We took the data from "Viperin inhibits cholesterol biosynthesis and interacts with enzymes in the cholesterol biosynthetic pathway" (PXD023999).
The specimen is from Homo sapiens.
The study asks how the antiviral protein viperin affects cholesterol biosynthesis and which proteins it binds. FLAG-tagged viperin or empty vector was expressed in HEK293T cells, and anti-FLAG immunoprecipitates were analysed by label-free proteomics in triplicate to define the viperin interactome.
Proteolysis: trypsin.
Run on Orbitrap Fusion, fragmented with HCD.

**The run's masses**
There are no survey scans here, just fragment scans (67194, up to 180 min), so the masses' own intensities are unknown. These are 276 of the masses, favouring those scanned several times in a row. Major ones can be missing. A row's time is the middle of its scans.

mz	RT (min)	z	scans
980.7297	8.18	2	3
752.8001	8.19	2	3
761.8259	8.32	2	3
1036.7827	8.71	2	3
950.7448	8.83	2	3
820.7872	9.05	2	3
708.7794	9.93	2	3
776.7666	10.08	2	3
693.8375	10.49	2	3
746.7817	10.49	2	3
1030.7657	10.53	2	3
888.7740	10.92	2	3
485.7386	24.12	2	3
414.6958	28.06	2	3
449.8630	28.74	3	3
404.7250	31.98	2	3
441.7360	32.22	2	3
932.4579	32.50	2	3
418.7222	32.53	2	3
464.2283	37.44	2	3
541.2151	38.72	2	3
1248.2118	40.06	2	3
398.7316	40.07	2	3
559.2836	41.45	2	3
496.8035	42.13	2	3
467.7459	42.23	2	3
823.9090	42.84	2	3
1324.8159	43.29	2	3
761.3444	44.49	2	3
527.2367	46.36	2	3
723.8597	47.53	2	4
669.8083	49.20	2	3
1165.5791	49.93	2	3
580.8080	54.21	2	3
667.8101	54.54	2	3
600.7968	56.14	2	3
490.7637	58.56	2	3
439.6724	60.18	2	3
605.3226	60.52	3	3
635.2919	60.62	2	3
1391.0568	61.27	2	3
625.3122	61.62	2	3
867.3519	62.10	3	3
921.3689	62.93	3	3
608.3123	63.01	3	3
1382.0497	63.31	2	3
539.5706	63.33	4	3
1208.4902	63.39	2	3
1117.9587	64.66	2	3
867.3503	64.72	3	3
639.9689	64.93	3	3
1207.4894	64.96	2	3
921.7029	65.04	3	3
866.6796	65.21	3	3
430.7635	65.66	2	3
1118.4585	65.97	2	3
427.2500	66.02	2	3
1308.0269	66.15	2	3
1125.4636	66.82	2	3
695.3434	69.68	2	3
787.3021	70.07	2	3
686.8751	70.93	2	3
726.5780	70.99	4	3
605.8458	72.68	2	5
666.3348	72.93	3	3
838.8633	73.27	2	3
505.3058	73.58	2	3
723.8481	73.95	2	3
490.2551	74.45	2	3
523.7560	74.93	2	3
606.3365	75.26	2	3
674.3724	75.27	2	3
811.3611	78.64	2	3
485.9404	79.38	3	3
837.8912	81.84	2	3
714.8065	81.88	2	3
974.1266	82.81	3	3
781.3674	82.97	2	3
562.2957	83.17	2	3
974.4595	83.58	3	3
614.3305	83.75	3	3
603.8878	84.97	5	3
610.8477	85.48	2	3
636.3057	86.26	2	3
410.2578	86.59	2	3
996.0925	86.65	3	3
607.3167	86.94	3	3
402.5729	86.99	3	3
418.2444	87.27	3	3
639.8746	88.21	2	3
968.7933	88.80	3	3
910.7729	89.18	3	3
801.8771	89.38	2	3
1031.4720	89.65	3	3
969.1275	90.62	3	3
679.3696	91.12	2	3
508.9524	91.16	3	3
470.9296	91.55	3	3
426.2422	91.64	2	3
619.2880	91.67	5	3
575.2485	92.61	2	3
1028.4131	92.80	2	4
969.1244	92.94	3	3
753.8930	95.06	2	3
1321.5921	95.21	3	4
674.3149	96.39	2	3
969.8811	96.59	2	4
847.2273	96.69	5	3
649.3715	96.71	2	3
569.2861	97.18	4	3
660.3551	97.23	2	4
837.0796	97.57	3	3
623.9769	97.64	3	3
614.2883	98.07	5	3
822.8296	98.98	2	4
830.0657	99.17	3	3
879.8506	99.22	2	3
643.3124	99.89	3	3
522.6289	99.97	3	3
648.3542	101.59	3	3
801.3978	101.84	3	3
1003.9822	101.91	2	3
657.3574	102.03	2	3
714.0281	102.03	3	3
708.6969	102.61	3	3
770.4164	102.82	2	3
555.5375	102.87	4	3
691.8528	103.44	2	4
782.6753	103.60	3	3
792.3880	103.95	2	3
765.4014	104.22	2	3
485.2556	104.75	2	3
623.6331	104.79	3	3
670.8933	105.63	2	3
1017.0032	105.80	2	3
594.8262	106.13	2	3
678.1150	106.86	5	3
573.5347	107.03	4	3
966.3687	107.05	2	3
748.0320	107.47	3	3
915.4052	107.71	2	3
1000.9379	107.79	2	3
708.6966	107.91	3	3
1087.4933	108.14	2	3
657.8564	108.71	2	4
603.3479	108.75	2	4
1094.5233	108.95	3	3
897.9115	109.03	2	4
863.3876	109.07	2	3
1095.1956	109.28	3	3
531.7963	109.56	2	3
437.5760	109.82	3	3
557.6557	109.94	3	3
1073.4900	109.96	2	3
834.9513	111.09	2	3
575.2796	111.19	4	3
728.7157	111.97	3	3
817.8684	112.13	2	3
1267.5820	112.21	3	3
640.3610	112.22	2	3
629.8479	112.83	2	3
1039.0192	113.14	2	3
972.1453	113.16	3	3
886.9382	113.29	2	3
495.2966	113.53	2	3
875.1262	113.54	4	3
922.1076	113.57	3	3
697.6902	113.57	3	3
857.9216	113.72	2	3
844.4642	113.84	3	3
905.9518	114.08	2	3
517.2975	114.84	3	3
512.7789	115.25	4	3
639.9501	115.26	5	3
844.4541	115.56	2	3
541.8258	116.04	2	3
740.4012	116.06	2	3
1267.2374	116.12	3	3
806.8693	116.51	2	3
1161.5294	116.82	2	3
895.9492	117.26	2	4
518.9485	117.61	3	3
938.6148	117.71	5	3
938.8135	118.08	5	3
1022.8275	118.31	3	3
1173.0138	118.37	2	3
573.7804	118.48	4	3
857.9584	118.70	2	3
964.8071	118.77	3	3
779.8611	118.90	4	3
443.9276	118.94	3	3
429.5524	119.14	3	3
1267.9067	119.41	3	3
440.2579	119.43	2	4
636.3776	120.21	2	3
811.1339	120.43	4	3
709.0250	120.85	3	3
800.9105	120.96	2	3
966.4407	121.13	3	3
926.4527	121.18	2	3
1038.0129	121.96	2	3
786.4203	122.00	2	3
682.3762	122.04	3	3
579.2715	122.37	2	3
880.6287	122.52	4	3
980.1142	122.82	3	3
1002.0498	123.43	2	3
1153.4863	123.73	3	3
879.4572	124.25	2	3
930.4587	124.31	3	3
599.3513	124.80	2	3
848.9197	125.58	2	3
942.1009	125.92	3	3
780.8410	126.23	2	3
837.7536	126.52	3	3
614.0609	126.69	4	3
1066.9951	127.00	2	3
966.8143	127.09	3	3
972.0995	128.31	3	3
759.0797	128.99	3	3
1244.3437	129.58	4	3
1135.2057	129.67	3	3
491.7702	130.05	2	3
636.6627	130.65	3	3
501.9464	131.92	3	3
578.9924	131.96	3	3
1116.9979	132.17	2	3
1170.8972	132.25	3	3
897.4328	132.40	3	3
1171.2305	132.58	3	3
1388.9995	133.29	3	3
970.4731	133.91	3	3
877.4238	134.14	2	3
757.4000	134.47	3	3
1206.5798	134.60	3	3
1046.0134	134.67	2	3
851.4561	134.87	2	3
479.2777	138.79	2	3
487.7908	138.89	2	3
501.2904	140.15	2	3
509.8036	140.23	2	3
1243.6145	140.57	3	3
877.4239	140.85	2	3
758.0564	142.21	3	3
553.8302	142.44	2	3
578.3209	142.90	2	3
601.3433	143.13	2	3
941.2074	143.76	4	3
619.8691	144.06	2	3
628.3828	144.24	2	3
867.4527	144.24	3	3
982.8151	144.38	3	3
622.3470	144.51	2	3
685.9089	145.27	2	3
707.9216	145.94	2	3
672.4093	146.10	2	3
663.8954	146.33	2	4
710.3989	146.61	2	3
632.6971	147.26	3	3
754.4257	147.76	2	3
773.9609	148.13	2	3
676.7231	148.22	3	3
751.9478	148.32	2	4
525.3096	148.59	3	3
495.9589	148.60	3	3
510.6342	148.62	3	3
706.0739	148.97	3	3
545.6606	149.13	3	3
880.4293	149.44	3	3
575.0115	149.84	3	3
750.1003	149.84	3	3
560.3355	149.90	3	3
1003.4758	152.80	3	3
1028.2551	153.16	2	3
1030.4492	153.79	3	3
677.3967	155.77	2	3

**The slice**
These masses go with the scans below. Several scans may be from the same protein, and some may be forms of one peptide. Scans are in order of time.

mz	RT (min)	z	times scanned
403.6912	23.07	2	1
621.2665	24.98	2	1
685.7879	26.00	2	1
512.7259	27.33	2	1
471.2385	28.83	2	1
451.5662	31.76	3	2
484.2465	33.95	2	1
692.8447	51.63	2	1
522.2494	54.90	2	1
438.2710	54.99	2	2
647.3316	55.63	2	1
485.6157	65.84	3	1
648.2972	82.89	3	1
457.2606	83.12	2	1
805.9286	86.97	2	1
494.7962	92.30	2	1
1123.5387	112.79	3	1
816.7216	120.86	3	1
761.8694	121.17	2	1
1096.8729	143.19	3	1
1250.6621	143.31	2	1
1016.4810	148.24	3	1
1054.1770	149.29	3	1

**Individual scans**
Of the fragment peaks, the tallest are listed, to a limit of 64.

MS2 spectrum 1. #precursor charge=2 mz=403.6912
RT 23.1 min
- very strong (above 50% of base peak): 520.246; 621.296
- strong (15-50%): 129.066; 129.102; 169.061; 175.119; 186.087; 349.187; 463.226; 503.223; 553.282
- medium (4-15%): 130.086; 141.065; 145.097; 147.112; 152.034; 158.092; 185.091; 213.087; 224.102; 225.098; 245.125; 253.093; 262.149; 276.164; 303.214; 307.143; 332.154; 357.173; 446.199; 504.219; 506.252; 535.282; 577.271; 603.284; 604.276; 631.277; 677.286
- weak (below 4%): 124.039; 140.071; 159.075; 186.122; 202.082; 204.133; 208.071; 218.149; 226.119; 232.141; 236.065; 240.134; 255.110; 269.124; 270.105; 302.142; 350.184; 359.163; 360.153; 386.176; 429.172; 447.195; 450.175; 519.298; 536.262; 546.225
Peak labels: y1 +R at 175.119, y2 +S at 262.149, y4 +NS at 463.226, y5 +G at 520.246, y6 +T at 621.296, b2 +GQ at 186.087, y2-NH3 at 245.125, y3-NH3 at 332.154, y4-NH3 at 446.199, y5-NH3 at 503.223, y6-H2O at 603.284, b2-NH3 at 169.061, b3-H2O at 269.124, b3-NH3 at 270.105, a2 at 158.092, int TG-H2O at 141.065, int TG at 159.075, int NS at 202.082, int TGNS at 360.153
Peptide: GQTGNSSR (prob. 99%)
From: Eukaryotic translation initiation factor 4B (EIF4B, P23588)

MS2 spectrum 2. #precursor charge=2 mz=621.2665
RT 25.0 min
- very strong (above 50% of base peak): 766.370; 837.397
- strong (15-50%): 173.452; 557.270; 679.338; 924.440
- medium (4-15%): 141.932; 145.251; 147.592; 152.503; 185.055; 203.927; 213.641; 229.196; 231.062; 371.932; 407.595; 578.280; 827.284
Peak labels: y6 at 679.338, y7 +S at 766.370, y9 +SA at 924.440, b2 +DD at 231.062
Peptide: DDSSASTSQSTR (prob. 99%)
From: Eukaryotic translation initiation factor 4B (EIF4B, P23588)

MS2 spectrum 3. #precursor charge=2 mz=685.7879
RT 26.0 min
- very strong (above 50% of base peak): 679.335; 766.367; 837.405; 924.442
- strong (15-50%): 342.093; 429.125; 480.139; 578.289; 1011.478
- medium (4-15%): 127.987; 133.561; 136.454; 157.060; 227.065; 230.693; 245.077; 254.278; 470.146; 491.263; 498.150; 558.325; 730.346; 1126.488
Compared with scan 2, this peptide measures about 129.04 Da heavier. Recurring here: that scan's y6, y7 and y9.
Peak labels: y5 at 578.289, y6 +T at 679.335, y7 +S at 766.367, y8 +A at 837.405, y9 +S at 924.442, y10 +S at 1011.478, y11 +D at 1126.488, b2 +ED at 245.077, b2-H2O at 227.065, b3-H2O at 342.093, b4-H2O at 429.125
Peptide: EDDSSASTSQSTR (prob. 99%)
From: Eukaryotic translation initiation factor 4B (EIF4B, P23588)

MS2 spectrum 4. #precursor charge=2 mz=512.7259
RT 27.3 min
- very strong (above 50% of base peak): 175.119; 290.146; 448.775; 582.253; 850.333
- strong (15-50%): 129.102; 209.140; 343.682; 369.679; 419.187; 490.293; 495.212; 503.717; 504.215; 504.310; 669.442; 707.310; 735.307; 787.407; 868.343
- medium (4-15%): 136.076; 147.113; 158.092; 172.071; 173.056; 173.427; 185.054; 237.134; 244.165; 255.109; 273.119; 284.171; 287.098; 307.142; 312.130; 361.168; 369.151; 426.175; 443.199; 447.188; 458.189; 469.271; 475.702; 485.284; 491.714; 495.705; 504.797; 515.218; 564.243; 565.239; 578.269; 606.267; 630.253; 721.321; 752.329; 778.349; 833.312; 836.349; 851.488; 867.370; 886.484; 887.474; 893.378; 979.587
Peak labels: y1 +R at 175.119, y2 +D at 290.146, y3 +E at 419.187, y4 +Y at 582.253, y5++ +R at 369.679, b3 +GGG at 172.071, b4 +D at 287.098, b5 +R at 443.199, b6 +Y at 606.267, b7 +E at 735.307, b8 +D at 850.333, y1-NH3 at 158.092, y2-NH3 at 273.119, y4-H2O at 564.243, y5-NH3 at 721.321, y5-NH3++ at 361.168, y6-NH3 at 836.349, y7-NH3 at 893.378, y7-NH3++ at 447.188, y8-NH3++ at 475.702, b5-NH3 at 426.175, b8-NH3 at 833.312, a6 at 578.269, a7 at 707.310, prec-H2O++ at 503.717, prec-NH3++ at 504.215, int GD at 173.056, Y immonium at 136.076
Peptide: GGGDRYEDR (prob. 99%)
From: Eukaryotic translation initiation factor 4B (EIF4B, P23588)

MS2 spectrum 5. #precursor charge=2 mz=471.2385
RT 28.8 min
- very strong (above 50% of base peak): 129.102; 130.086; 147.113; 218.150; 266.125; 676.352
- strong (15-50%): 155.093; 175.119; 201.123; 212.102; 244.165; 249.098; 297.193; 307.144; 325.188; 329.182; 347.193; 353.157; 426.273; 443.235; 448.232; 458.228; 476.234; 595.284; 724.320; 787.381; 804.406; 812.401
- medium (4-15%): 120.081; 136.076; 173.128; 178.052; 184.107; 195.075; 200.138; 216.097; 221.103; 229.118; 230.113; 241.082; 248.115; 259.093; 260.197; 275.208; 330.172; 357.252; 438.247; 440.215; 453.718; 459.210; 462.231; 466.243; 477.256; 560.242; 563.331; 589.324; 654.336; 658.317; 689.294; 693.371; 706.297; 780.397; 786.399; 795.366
Peak labels: y1 +K at 147.113, y2 +A at 218.150, y3 +E at 347.193, y4 +E at 476.234, y5 +I at 589.324, y6 +S at 676.352, y7 +Q at 804.406, b2 +HQ at 266.125, b3 +S at 353.157, b4 +I at 466.243, b5 +E at 595.284, b6 +E at 724.320, b7 +A at 795.366, y1-H2O at 129.102, y1-NH3 at 130.086, y2-H2O at 200.138, y2-NH3 at 201.123, y3-H2O at 329.182, y4-H2O at 458.228, y4-NH3 at 459.210, y7-H2O at 786.399, y7-NH3 at 787.381, b2-H2O at 248.115, b2-NH3 at 249.098, b4-H2O at 448.232, a4 at 438.247, prec-H2O++ at 462.231, int QS at 216.097, int EE-H2O at 241.082, int EE at 259.093
Peptide: HQSIEEAK (prob. 99%)
From: Rho-associated protein kinase 1 (ROCK1, Q13464)

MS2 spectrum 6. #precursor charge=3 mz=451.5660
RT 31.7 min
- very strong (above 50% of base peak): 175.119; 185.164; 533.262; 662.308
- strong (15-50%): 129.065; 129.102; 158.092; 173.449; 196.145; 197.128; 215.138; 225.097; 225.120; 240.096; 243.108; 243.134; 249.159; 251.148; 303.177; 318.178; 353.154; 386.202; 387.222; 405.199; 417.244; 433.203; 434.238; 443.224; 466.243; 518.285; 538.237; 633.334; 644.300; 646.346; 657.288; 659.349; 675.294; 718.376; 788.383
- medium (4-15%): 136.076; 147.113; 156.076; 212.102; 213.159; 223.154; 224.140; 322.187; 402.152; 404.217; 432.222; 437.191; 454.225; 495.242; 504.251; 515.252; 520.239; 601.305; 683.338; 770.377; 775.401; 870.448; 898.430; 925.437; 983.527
Peak labels: y2 +HS at 243.108, y4 +GH at 437.191, y5 +T at 538.237, y6 +H at 675.294, y7 +I at 788.383, y8 +H at 925.437, y9++ +N at 520.239, b2 +VL at 213.159, y2-H2O at 225.097, y6-H2O at 657.288, y7-H2O at 770.377, a2 at 185.164, int TNH at 353.154, int LTNH at 466.243
Peptide: VLTNHIHTGHHS (prob. 99%)
From: Protein arginine N-methyltransferase 5 (PRMT5, O14744)

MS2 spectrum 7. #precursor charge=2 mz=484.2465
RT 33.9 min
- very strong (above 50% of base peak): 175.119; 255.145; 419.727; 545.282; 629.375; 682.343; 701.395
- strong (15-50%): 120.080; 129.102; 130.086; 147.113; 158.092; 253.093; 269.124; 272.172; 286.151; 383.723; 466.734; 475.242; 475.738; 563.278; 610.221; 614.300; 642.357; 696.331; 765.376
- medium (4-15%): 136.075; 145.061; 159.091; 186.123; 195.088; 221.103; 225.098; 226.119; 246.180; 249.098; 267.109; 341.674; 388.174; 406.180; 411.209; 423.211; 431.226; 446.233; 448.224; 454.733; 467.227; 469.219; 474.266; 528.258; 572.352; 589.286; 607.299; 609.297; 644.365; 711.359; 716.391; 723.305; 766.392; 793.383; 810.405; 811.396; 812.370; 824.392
Peak labels: y1 +R at 175.119, y3 +SW at 448.224, y4 +P at 545.282, y5 +H at 682.343, y5++ at 341.674, y6++ +R at 419.727, b2 +ER at 286.151, b3 +H at 423.211, b5 +PS at 607.299, b6 +W at 793.383, y1-NH3 at 158.092, y4-NH3 at 528.258, y6-NH3++ at 411.209, b2-NH3 at 269.124, b3-NH3 at 406.180, b5-H2O at 589.286, a6 at 765.376, prec-H2O++ at 475.242, prec-NH3++ at 475.738, W immonium at 159.091
Peptide: ERHPSWR (prob. 99%)
From: Eukaryotic translation initiation factor 4B (EIF4B, P23588)

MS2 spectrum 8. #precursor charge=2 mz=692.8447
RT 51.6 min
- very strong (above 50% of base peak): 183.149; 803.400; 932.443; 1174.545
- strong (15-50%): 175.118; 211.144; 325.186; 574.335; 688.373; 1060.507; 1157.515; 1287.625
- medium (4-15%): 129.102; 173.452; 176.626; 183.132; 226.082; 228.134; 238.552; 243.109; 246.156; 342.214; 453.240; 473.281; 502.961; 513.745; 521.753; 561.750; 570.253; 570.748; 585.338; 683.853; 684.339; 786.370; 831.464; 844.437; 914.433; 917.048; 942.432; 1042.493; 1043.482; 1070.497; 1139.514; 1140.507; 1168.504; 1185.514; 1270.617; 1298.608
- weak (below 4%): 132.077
Peak labels: y1 +R at 175.118, y2 +A at 246.156, y4 +NL at 473.281, y5 +T at 574.335, y6 +N at 688.373, y7 +D at 803.400, y8 +E at 932.443, y9 +Q at 1060.507, y10 +N at 1174.545, y11 +L at 1287.625, b2 +PL at 211.144, b3 +N at 325.186, b4 +Q at 453.240, y3-NH3 at 342.214, y7-NH3 at 786.370, y8-H2O at 914.433, y9-H2O at 1042.493, y9-NH3 at 1043.482, y9-H2O++ at 521.753, y10-NH3 at 1157.515, a2 at 183.149, int LN at 228.134, int NQ at 243.109
Peptide: PLNQEDNTNLAR (prob. 99%)
From: Protein arginine N-methyltransferase 5 (PRMT5, O14744)

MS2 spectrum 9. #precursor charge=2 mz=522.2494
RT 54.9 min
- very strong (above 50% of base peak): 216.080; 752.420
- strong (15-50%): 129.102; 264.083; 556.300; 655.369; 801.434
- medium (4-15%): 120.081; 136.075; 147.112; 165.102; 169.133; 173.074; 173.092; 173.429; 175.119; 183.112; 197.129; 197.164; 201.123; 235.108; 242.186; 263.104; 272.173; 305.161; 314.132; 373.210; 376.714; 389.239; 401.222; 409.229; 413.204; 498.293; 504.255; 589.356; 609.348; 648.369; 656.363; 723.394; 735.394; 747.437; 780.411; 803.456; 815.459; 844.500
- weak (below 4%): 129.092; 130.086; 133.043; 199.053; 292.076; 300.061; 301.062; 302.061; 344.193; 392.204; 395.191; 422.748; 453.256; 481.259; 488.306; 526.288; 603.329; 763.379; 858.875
Peak labels: y1 +R at 175.119, y2 +P at 272.173, y3 +H at 409.229, y4 +F at 556.300, y5 +V at 655.369, y6 +P at 752.420, y6++ at 376.714, b2 +C[Carbamidomethyl]M at 292.076, y3-NH3 at 392.204, y6-NH3 at 735.394, a1 at 133.043, a2 at 264.083, int PVFH at 481.259, F immonium at 120.081
Peptide: C[Carbamidomethyl]MPVFHPR (prob. 99%)
From: Protein arginine N-methyltransferase 5 (PRMT5, O14744)

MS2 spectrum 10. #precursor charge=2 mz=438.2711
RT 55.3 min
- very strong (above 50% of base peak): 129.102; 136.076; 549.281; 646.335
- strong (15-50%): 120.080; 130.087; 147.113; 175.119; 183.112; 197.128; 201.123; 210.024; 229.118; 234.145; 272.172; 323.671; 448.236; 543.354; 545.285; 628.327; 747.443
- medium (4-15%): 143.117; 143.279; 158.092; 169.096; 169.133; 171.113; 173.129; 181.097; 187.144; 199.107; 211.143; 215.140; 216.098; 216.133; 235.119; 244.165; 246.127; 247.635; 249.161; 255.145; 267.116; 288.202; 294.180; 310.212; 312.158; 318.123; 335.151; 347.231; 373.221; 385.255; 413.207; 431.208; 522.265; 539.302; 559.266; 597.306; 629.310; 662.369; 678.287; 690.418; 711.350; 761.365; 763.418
Peak labels: y1 +K at 147.113, y2 +S at 234.145, y3 +L at 347.231, y5 +PV at 543.354, y6 +F at 690.418, y7 +G at 747.443, y1-H2O at 129.102, y1-NH3 at 130.087, y2-H2O at 216.133, y4-NH3++ at 215.140, b2-NH3 at 169.096, F immonium at 120.080
Peptide: KGFPVLSK (prob. 99%)
From: Protein arginine N-methyltransferase 5 (PRMT5, O14744)
Probable co-eluting peptide: IDPTLC[Carbamidomethyl]R, charge 2, m/z 437.73; its peaks: y1 at 175.119, b2 at 229.118, y2 at 335.151, y3 at 448.236, y4 at 549.281, y5 at 646.335, y6 at 761.365

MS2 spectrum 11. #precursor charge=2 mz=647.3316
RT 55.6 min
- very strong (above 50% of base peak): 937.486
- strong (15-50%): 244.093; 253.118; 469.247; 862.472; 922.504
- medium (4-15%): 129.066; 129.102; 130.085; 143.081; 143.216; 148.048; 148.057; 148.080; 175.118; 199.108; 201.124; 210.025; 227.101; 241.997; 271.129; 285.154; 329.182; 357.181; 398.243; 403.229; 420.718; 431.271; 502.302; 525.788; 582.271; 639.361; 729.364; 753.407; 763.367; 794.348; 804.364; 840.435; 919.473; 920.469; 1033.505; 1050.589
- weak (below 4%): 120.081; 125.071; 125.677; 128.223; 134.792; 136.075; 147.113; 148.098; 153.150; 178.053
Peak labels: y1 +R at 175.118, y3 +ID at 403.229, y4 +V at 502.302, y5 +H at 639.361, y6 +N at 753.407, y7 +S at 840.435, y7++ at 420.718, y8 +P at 937.486, y8++ at 469.247, y9 +L at 1050.589, y9++ at 525.788, b2 +GA at 129.066, b3 +D at 244.093, b4 +L at 357.181, y8-H2O at 919.473, y8-NH3 at 920.469, a4 at 329.182
Peptide: GADLPSNHVIDR (prob. 99%)
From: Protein arginine N-methyltransferase 5 (PRMT5, O14744)

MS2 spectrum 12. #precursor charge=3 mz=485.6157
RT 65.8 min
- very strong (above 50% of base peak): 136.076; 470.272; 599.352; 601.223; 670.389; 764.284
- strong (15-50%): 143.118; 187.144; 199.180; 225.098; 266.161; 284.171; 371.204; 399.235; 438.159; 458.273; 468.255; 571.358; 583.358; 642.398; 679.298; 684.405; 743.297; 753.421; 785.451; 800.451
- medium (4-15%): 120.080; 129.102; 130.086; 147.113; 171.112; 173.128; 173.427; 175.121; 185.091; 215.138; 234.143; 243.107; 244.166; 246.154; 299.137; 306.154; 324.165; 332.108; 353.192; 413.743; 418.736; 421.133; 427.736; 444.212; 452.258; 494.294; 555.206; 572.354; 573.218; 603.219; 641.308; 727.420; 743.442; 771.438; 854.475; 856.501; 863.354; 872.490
Peak labels: y1 +K at 147.113, y2 +H at 284.171, y3 +S at 371.204, y4 +V at 470.272, y5 +L at 583.358, y6 +T at 684.405, y7 +T at 785.451, y8 +A at 856.501, b3 +RLE at 399.235, b5 +SI at 599.352, b6 +A at 670.389, b7 +T at 771.438, b8 +T at 872.490, y1-H2O at 129.102, y1-NH3 at 130.086, y2-H2O at 266.161, y3-H2O at 353.192, y4-H2O at 452.258, b4-H2O at 468.255, b7-H2O at 753.421, b8-H2O at 854.475, b8-H2O++ at 427.736, a5 at 571.358, a6 at 642.398, a7 at 743.442, int TL-CO at 187.144, int TL at 215.138, int SH at 225.098, int VSH-H2O at 306.154, int VSH at 324.165
Peptide: RLESIATTLVSHK (prob. 99%)
From: Rabankyrin-5 (ANKFY1, Q9P2R3)

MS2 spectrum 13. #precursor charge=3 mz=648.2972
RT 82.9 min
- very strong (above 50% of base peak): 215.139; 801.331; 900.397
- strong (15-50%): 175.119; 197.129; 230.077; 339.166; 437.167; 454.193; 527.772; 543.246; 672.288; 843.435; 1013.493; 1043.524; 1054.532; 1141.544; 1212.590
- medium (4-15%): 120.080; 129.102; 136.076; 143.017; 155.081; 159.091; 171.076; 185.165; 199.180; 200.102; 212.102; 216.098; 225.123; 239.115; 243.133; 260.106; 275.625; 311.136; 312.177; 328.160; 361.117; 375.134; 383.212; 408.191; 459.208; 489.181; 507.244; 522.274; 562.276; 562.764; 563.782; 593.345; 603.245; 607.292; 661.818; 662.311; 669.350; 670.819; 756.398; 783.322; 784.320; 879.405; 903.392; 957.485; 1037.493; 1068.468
Peak labels: y1 +R at 175.119, y2 +H at 312.177, y3 +A at 383.212, y4 +C[Carbamidomethyl] at 543.246, y5 +E at 672.288, y6 +E at 801.331, y7 +V at 900.397, y8 +L at 1013.493, y8++ at 507.244, y9 +Q at 1141.544, y10 +A at 1212.590, y11++ +Q at 670.819, b2 +EL at 243.133, b5 +NDM at 603.245, y6-H2O at 783.322, y9-H2O++ at 562.276, y9-NH3++ at 562.764, y11-H2O++ at 661.818, y11-NH3++ at 662.311, b2-H2O at 225.123, b3-H2O at 339.166, b4-H2O at 454.193, b7-H2O at 784.320, a2 at 215.139, int QA at 200.102, int ND at 230.077, int MQ at 260.106, int QAQ at 328.160, int NDM at 361.117, int DMQ at 375.134
Peptide: ELNDMQAQLVEEC[Carbamidomethyl]AHR (prob. 99%)
From: Rho-associated protein kinase 1 (ROCK1, Q13464)

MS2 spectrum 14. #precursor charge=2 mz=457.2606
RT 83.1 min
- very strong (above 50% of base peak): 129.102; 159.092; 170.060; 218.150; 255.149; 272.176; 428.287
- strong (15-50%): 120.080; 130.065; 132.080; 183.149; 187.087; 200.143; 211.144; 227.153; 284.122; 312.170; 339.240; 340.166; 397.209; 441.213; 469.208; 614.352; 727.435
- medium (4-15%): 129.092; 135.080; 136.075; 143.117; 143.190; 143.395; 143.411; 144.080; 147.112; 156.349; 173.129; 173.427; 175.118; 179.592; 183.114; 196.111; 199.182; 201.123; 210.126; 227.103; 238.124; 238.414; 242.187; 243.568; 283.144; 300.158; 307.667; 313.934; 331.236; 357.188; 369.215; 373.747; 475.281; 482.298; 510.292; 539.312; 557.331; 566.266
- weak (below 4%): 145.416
Peak labels: y2 +KA at 218.150, y3 +I at 331.236, y4 +P at 428.287, y5 +E at 557.331, y6 +G at 614.352, y7 +L at 727.435, b3 +WLG at 357.188, y2-NH3 at 201.123, a2 at 272.176, int GEP at 284.122, int LGE at 300.158, int PIK at 339.240, int LGEP at 397.209, W immonium at 159.092
Peptide: WLGEPIKA (prob. 99%)
From: Protein arginine N-methyltransferase 5 (PRMT5, O14744)

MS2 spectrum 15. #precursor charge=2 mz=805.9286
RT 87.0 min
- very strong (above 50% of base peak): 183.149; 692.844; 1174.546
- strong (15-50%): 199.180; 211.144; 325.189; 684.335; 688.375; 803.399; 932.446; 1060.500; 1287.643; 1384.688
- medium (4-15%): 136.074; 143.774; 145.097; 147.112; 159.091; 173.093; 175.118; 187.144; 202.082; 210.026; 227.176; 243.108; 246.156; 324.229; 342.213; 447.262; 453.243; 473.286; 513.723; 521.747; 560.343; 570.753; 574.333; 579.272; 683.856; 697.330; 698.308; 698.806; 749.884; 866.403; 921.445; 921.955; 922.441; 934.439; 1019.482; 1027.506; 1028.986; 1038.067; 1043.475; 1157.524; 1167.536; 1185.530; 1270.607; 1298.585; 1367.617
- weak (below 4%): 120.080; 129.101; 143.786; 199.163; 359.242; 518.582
Relative to scan 8, this peptide measures about 226.17 Da heavier. Shared peaks include that scan's y4, y5, y6, y7, y8, y9, y10 and y11.
Peak labels: y1 +R at 175.118, y2 +A at 246.156, y3 +L at 359.242, y4 +N at 473.286, y5 +T at 574.333, y6 +N at 688.375, y7 +D at 803.399, y8 +E at 932.446, y9 +Q at 1060.500, y10 +N at 1174.546, y11 +L at 1287.643, y12 +P at 1384.688, y12++ at 692.844, b2 +LL at 227.176, b3 +P at 324.229, y3-NH3 at 342.213, y9-NH3 at 1043.475, y9-H2O++ at 521.747, y10-NH3 at 1157.524, y10-NH3++ at 579.272, y11-NH3 at 1270.607, y12-NH3++ at 684.335, a2 at 199.180, int LP-CO at 183.149, int LP at 211.144, int NQ at 243.108, int PLN at 325.189, int PLNQ at 453.243
Peptide: LLPLNQEDNTNLAR (prob. 99%)
From: Protein arginine N-methyltransferase 5 (PRMT5, O14744)

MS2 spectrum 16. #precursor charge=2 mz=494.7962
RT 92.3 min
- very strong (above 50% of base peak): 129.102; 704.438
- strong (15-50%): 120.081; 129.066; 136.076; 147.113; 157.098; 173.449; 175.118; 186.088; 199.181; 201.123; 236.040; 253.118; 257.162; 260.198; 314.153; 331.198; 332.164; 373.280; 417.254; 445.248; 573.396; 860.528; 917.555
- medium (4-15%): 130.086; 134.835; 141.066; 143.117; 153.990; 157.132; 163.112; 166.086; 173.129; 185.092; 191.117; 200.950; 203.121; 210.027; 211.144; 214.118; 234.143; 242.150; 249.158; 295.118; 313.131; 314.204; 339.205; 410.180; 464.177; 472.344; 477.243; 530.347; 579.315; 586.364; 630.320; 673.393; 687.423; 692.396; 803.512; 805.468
Peak labels: y1 +K at 147.113, y2 +I at 260.198, y3 +L at 373.280, y4 +V at 472.344, y5 +T at 573.396, y6 +M at 704.438, y7 +V at 803.512, y8 +G at 860.528, y9 +G at 917.555, b2 +AG at 129.066, b3 +G at 186.088, y1-H2O at 129.102, y1-NH3 at 130.086, y6-NH3 at 687.423, int GGV at 214.118, int VMT-H2O at 314.153, int VMT at 332.164, int MTVL at 445.248
Peptide: AGGVMTVLIK (prob. 99%)
From: Heat shock cognate 71 kDa protein (HSPA8, P11142)

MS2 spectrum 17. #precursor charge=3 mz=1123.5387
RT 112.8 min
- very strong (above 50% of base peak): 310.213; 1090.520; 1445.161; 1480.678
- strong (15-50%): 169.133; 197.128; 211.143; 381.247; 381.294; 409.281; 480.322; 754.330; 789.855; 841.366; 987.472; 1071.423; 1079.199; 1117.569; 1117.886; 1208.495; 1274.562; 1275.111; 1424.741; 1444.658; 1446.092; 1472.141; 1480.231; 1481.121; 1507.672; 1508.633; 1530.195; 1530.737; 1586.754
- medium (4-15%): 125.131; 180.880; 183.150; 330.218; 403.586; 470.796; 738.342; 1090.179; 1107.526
Peak labels: y7 at 841.366, y10 +HTE at 1208.495, y13 +PTT at 1507.672, y13++ at 754.330, y14++ +A at 789.855, y25++ at 1445.161, y26++ +A at 1480.678, y27++ +V at 1530.195, y28++ +L at 1586.754, y29+++ +P at 1090.520, b2 +VP at 197.128, b3 +L at 310.213, b4 +V at 409.281, b5 +A at 480.322, y26-NH3++ at 1472.141, a2 at 169.133, prec-NH3+++ at 1117.886, int PL-CO at 183.150, int PL at 211.143
Peptide: VPLVAPEDLRDDIIEN[Deamidated]APTTHTEEYSGEEK (prob. 70%) / VPLVAPEDLR[Deamidated]DDIIENAPTTHTEEYSGEEK (prob. 15%)
The doubt is over which residue is modified.
From: Protein arginine N-methyltransferase 5 (PRMT5, O14744)

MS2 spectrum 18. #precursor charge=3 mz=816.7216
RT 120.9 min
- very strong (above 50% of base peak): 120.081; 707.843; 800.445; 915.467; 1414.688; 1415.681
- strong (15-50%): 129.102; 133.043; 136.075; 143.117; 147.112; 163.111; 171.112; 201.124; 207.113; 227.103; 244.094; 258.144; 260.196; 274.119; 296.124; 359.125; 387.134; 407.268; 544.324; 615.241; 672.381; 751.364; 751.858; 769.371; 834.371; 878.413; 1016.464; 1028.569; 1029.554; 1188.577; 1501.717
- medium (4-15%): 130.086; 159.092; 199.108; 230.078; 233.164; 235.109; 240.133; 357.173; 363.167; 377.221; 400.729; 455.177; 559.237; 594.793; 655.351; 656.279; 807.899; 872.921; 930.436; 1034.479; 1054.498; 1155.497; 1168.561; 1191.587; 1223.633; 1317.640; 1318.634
Peak labels: y1 +K at 147.112, y2 +L at 260.196, y3 +F at 407.268, y4 +H at 544.324, y5 +Q at 672.381, y7 +GA at 800.445, y7++ at 400.729, y8 +D at 915.467, y9 +L at 1028.569, y10 +C[Carbamidomethyl] at 1188.577, y10++ at 594.793, y11 +E at 1317.640, y12 +P at 1414.688, y12++ at 707.843, y13 +S at 1501.717, y13++ at 751.364, y14++ +L at 807.899, b2 +LG at 171.112, b3 +S at 258.144, b8 at 834.371, b10 +LS at 1034.479, y1-H2O at 129.102, y1-NH3 at 130.086, y5-NH3 at 655.351, b3-H2O at 240.133, b9-NH3 at 930.436, b10-H2O at 1016.464, a2 at 143.117, int PE-CO at 199.108, int LS at 201.124, int SF-CO at 207.113, int PE at 227.103, int DN at 230.078, int SF at 235.109, int NE at 244.094, int GSFA at 363.167, int PEC[Carbamidomethyl] at 387.134, int PEC[Carbamidomethyl]LD at 615.241, F immonium at 120.081, C(cam) immonium at 133.043, y11 13C at 1318.634, y12 13C at 1415.681
Peptide: LGSFADNELSPEC[Carbamidomethyl]LDGAQHFLK (prob. 99%)
From: Protein arginine N-methyltransferase 5 (PRMT5, O14744)

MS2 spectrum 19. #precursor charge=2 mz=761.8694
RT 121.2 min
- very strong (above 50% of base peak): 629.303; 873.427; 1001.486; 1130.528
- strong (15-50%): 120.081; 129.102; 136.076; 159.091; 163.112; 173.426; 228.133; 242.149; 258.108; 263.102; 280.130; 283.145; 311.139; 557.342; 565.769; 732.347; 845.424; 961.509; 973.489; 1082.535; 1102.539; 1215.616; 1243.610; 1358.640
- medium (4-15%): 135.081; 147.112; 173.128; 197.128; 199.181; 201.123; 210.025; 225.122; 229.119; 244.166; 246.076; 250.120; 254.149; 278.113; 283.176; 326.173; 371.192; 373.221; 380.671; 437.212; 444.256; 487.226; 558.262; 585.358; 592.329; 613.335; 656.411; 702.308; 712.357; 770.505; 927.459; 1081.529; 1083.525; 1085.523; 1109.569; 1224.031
Peak labels: y2 +NF at 280.130, b4 at 487.226, b5 +A at 558.262, b6 +A at 629.303, b7++ +M at 380.671, b8 +L at 873.427, b8++ at 437.212, b9 +Q at 1001.486, b10 +E at 1130.528, b10++ at 565.769, b11 +L at 1243.610, y2-NH3 at 263.102, a9 at 973.489, a10 at 1102.539, a11 at 1215.616, int LQE at 371.192, F immonium at 120.081
Peptide: RNSEAAMLQELNF (prob. 99%)
From: Protein arginine N-methyltransferase 5 (PRMT5, O14744)

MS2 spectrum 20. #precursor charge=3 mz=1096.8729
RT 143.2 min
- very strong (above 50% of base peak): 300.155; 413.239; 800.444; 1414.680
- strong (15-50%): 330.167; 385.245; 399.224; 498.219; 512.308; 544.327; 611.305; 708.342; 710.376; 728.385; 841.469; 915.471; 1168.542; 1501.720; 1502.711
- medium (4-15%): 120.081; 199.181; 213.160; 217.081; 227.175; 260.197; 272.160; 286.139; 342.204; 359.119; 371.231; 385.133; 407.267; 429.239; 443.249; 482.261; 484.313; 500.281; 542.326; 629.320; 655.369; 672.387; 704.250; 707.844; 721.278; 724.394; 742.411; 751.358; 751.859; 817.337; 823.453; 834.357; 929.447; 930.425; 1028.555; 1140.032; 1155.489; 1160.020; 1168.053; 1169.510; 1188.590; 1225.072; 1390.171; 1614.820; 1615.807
Against scan 18, the neutral mass is about 840.45 Da heavier. The peaks in common include scan 18's y7, y8, y9, y10, y12, y12++, y13 and y13++.
Peak labels: y2 +LK at 260.197, y3 +F at 407.267, y4 +H at 544.327, y5 +Q at 672.387, y7 +GA at 800.444, y8 +D at 915.471, y9 +L at 1028.555, y10 +C[Carbamidomethyl] at 1188.590, y12 +PE at 1414.680, y12++ at 707.844, y13 +S at 1501.720, y13++ at 751.358, y14 +L at 1614.820, y16++ +NE at 929.447, y21++ at 1168.053, b3 +ADI at 300.155, b4 +I at 413.239, b5 +V at 512.308, b7 +SE at 728.385, b8 +L at 841.469, y5-NH3 at 655.369, b7-H2O at 710.376, b8-H2O at 823.453, a3 at 272.160, a4 at 385.245, a5 at 484.313, int II-CO at 199.181, int IV at 213.160, int SE at 217.081, int II at 227.175, int LDG at 286.139, int SEL at 330.167, int DII at 342.204, int DNE at 359.119, int LLGS at 371.231, int IVSE at 429.239, int SELL at 443.249, F immonium at 120.081, y12++ 13C at 708.342, y13++ 13C at 751.859, y13 13C at 1502.711
Peptide: ADIIVSELLGSFADNELSPEC[Carbamidomethyl]LDGAQHFLK (prob. 99%)
From: Protein arginine N-methyltransferase 5 (PRMT5, O14744)

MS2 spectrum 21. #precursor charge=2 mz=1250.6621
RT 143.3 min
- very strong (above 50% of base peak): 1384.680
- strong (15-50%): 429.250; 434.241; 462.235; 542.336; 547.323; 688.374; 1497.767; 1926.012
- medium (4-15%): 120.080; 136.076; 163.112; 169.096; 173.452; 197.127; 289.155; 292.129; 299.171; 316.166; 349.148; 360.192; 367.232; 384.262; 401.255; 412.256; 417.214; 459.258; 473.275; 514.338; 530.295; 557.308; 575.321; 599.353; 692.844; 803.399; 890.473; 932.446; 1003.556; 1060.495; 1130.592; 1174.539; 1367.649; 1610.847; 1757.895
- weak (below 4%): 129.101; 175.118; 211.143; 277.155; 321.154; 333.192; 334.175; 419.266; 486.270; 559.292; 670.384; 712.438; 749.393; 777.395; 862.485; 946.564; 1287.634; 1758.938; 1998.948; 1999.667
Relative to scan 15, this peptide measures about 889.47 Da heavier. Shared peaks include that scan's y6, y7, y8, y9, y10, y11, y12 and y12++.
Peak labels: y1 +R at 175.118, y4 +NLA at 473.275, y6 +NT at 688.374, y7 +D at 803.399, y8 +E at 932.446, y9 +Q at 1060.495, y10 +N at 1174.539, y11 +L at 1287.634, y12 +P at 1384.680, y12++ at 692.844, y13 +L at 1497.767, y13++ at 749.393, y14 +L at 1610.847, y15 +F at 1757.895, y17 +PA at 1926.012, b3 +GAY at 292.129, b5 +LG at 462.235, b6 +L at 575.321, b9 +PAF at 890.473, b10 +L at 1003.556, y12-NH3 at 1367.649, b6-H2O at 557.308, a5 at 434.241, a6 at 547.323, a9 at 862.485, int PA at 169.096, int LP at 211.143, int YL at 277.155, int NLA at 299.171, int PAF at 316.166, int YLG at 334.175, int LPAF at 429.250, int PAFLL at 542.336, F immonium at 120.080, Y immonium at 136.076
Peptide: GAYLGLPAFLLPLNQEDNTNLAR (prob. 98%)
From: Protein arginine N-methyltransferase 5 (PRMT5, O14744)

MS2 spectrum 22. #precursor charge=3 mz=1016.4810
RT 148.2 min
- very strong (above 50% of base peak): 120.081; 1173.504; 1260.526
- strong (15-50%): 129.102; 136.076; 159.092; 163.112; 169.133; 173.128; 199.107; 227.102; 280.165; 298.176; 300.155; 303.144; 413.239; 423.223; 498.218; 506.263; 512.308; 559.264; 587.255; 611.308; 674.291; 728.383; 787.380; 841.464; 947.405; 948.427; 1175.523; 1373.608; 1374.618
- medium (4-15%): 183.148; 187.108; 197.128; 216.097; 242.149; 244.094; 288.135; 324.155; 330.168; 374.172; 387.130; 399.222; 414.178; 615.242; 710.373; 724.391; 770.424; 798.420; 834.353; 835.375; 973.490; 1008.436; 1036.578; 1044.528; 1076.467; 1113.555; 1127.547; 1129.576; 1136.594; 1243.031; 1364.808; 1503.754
Against scan 20, the neutral mass is about 241.18 Da lighter. Recurring here: that scan's b3, b4, b5, b7 and b8. Shifted by that mass: that scan's y4 to 303.144 (y2 here), y7 to 559.264 (y5 here), y8 to 674.291 (y6 here), y9 to 787.380 (y7 here), y10 to 947.405 (y8 here).
Peak labels: y2 +HF at 303.144, y5 +GAQ at 559.264, y6 +D at 674.291, y7 +L at 787.380, y8 +C[Carbamidomethyl] at 947.405, y9 +E at 1076.467, y10 +P at 1173.504, y10++ at 587.255, y11 +S at 1260.526, y12 +L at 1373.608, b3 +ADI at 300.155, b4 +I at 413.239, b5 +V at 512.308, b7 +SE at 728.383, b8 +L at 841.464, y3-NH3 at 414.178, b7-H2O at 710.373, int VS at 187.108, int PE-CO at 199.107, int NE-CO at 216.097, int PE at 227.102, int NE at 244.094, int LSP-H2O at 280.165, int LSP at 298.176, int SEL at 330.168, int PEC[Carbamidomethyl]LD at 615.242, F immonium at 120.081, y12 13C at 1374.618
Peptide: ADIIVSELLGSFADNELSPEC[Carbamidomethyl]LDGAQHF (prob. 99%)
From: Protein arginine N-methyltransferase 5 (PRMT5, O14744)

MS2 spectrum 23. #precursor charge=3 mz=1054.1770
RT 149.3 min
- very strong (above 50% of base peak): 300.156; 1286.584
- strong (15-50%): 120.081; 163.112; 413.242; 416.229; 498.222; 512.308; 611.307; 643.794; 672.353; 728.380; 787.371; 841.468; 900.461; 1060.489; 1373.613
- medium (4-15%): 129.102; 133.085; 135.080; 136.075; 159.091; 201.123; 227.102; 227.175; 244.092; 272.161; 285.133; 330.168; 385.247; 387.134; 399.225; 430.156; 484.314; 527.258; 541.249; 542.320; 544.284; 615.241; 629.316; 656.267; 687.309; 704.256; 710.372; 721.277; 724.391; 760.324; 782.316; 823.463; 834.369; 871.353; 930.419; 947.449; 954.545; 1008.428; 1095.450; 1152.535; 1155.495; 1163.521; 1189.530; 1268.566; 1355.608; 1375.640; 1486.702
Relative to scan 22, this peptide measures about 113.09 Da heavier. Recurring here: that scan's b3, b4, b5, b7 and b8. Moved by the same mass: scan 22's y2 to 416.229 (y3 here), y5 to 672.353 (y6 here), y6 to 787.371 (y7 here), y7 to 900.461 (y8 here), y8 to 1060.489 (y9 here).
Peak labels: y3 +HFL at 416.229, y4 +Q at 544.284, y6 +GA at 672.353, y7 +D at 787.371, y8 +L at 900.461, y9 +C[Carbamidomethyl] at 1060.489, y10 +E at 1189.530, y11 +P at 1286.584, y11++ at 643.794, y12 +S at 1373.613, y12++ at 687.309, y13 +L at 1486.702, b3 +ADI at 300.156, b4 +I at 413.242, b5 +V at 512.308, b7 +SE at 728.380, b8 +L at 841.468, b9 +L at 954.545, y4-NH3 at 527.258, y11-H2O at 1268.566, y12-H2O at 1355.608, b7-H2O at 710.372, b8-H2O at 823.463, a3 at 272.161, a4 at 385.247, a5 at 484.314, int LS at 201.123, int PE at 227.102, int II at 227.175, int NE at 244.092, int HF at 285.133, int SEL at 330.168, int PEC[Carbamidomethyl] at 387.134, int ADNE at 430.156, int PEC[Carbamidomethyl]LD at 615.241, F immonium at 120.081
Peptide: ADIIVSELLGSFADNELSPEC[Carbamidomethyl]LDGAQHFL (prob. 99%)
From: Protein arginine N-methyltransferase 5 (PRMT5, O14744)

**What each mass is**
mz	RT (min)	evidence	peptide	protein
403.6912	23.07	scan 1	GQTGNSSR	EIF4B
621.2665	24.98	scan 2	DDSSASTSQSTR	EIF4B
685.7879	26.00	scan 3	EDDSSASTSQSTR	EIF4B
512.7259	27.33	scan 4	GGGDRYEDR	EIF4B
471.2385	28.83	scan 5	HQSIEEAK	ROCK1
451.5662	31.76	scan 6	VLTNHIHTGHHS	PRMT5
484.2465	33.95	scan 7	ERHPSWR	EIF4B
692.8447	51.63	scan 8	PLNQEDNTNLAR	PRMT5
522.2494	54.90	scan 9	C[Carbamidomethyl]MPVFHPR	PRMT5
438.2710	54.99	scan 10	KGFPVLSK	PRMT5
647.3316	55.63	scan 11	GADLPSNHVIDR	PRMT5
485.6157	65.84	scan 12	RLESIATTLVSHK	ANKFY1
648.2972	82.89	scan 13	ELNDMQAQLVEEC[Carbamidomethyl]AHR	ROCK1
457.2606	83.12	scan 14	WLGEPIKA	PRMT5
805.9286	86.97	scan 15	LLPLNQEDNTNLAR	PRMT5
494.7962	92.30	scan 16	AGGVMTVLIK	HSPA8
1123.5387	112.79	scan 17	VPLVAPEDLRDDIIEN[Deamidated]APTTHTEEYSGEEK (site uncertain)	PRMT5
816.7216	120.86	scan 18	LGSFADNELSPEC[Carbamidomethyl]LDGAQHFLK	PRMT5
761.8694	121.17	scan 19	RNSEAAMLQELNF	PRMT5
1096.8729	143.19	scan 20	ADIIVSELLGSFADNELSPEC[Carbamidomethyl]LDGAQHFLK	PRMT5
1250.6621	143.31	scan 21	GAYLGLPAFLLPLNQEDNTNLAR	PRMT5
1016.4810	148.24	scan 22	ADIIVSELLGSFADNELSPEC[Carbamidomethyl]LDGAQHF	PRMT5
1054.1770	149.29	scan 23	ADIIVSELLGSFADNELSPEC[Carbamidomethyl]LDGAQHFL	PRMT5

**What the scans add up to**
- Scans 1, 2, 3, 4 and 7: 5 peptides of Eukaryotic translation initiation factor 4B (EIF4B, P23588). These scans cover residues 293-301, 344-356, 402-408 and 538-545 of its 611 residues.
- Scans 5 and 13: 2 peptides of Rho-associated protein kinase 1 (ROCK1, Q13464). These scans cover residues 702-709 and 1058-1073 of its 1354 residues.
- Scans 6, 8, 9, 10, 11, 14, 15, 17, 18, 19, 20, 21, 22 and 23: 14 peptides of Protein arginine N-methyltransferase 5 (PRMT5, O14744). These scans cover residues 42-49, 101-148, 155-184, 209-228, 241-248 and 429-458 of its 637 residues.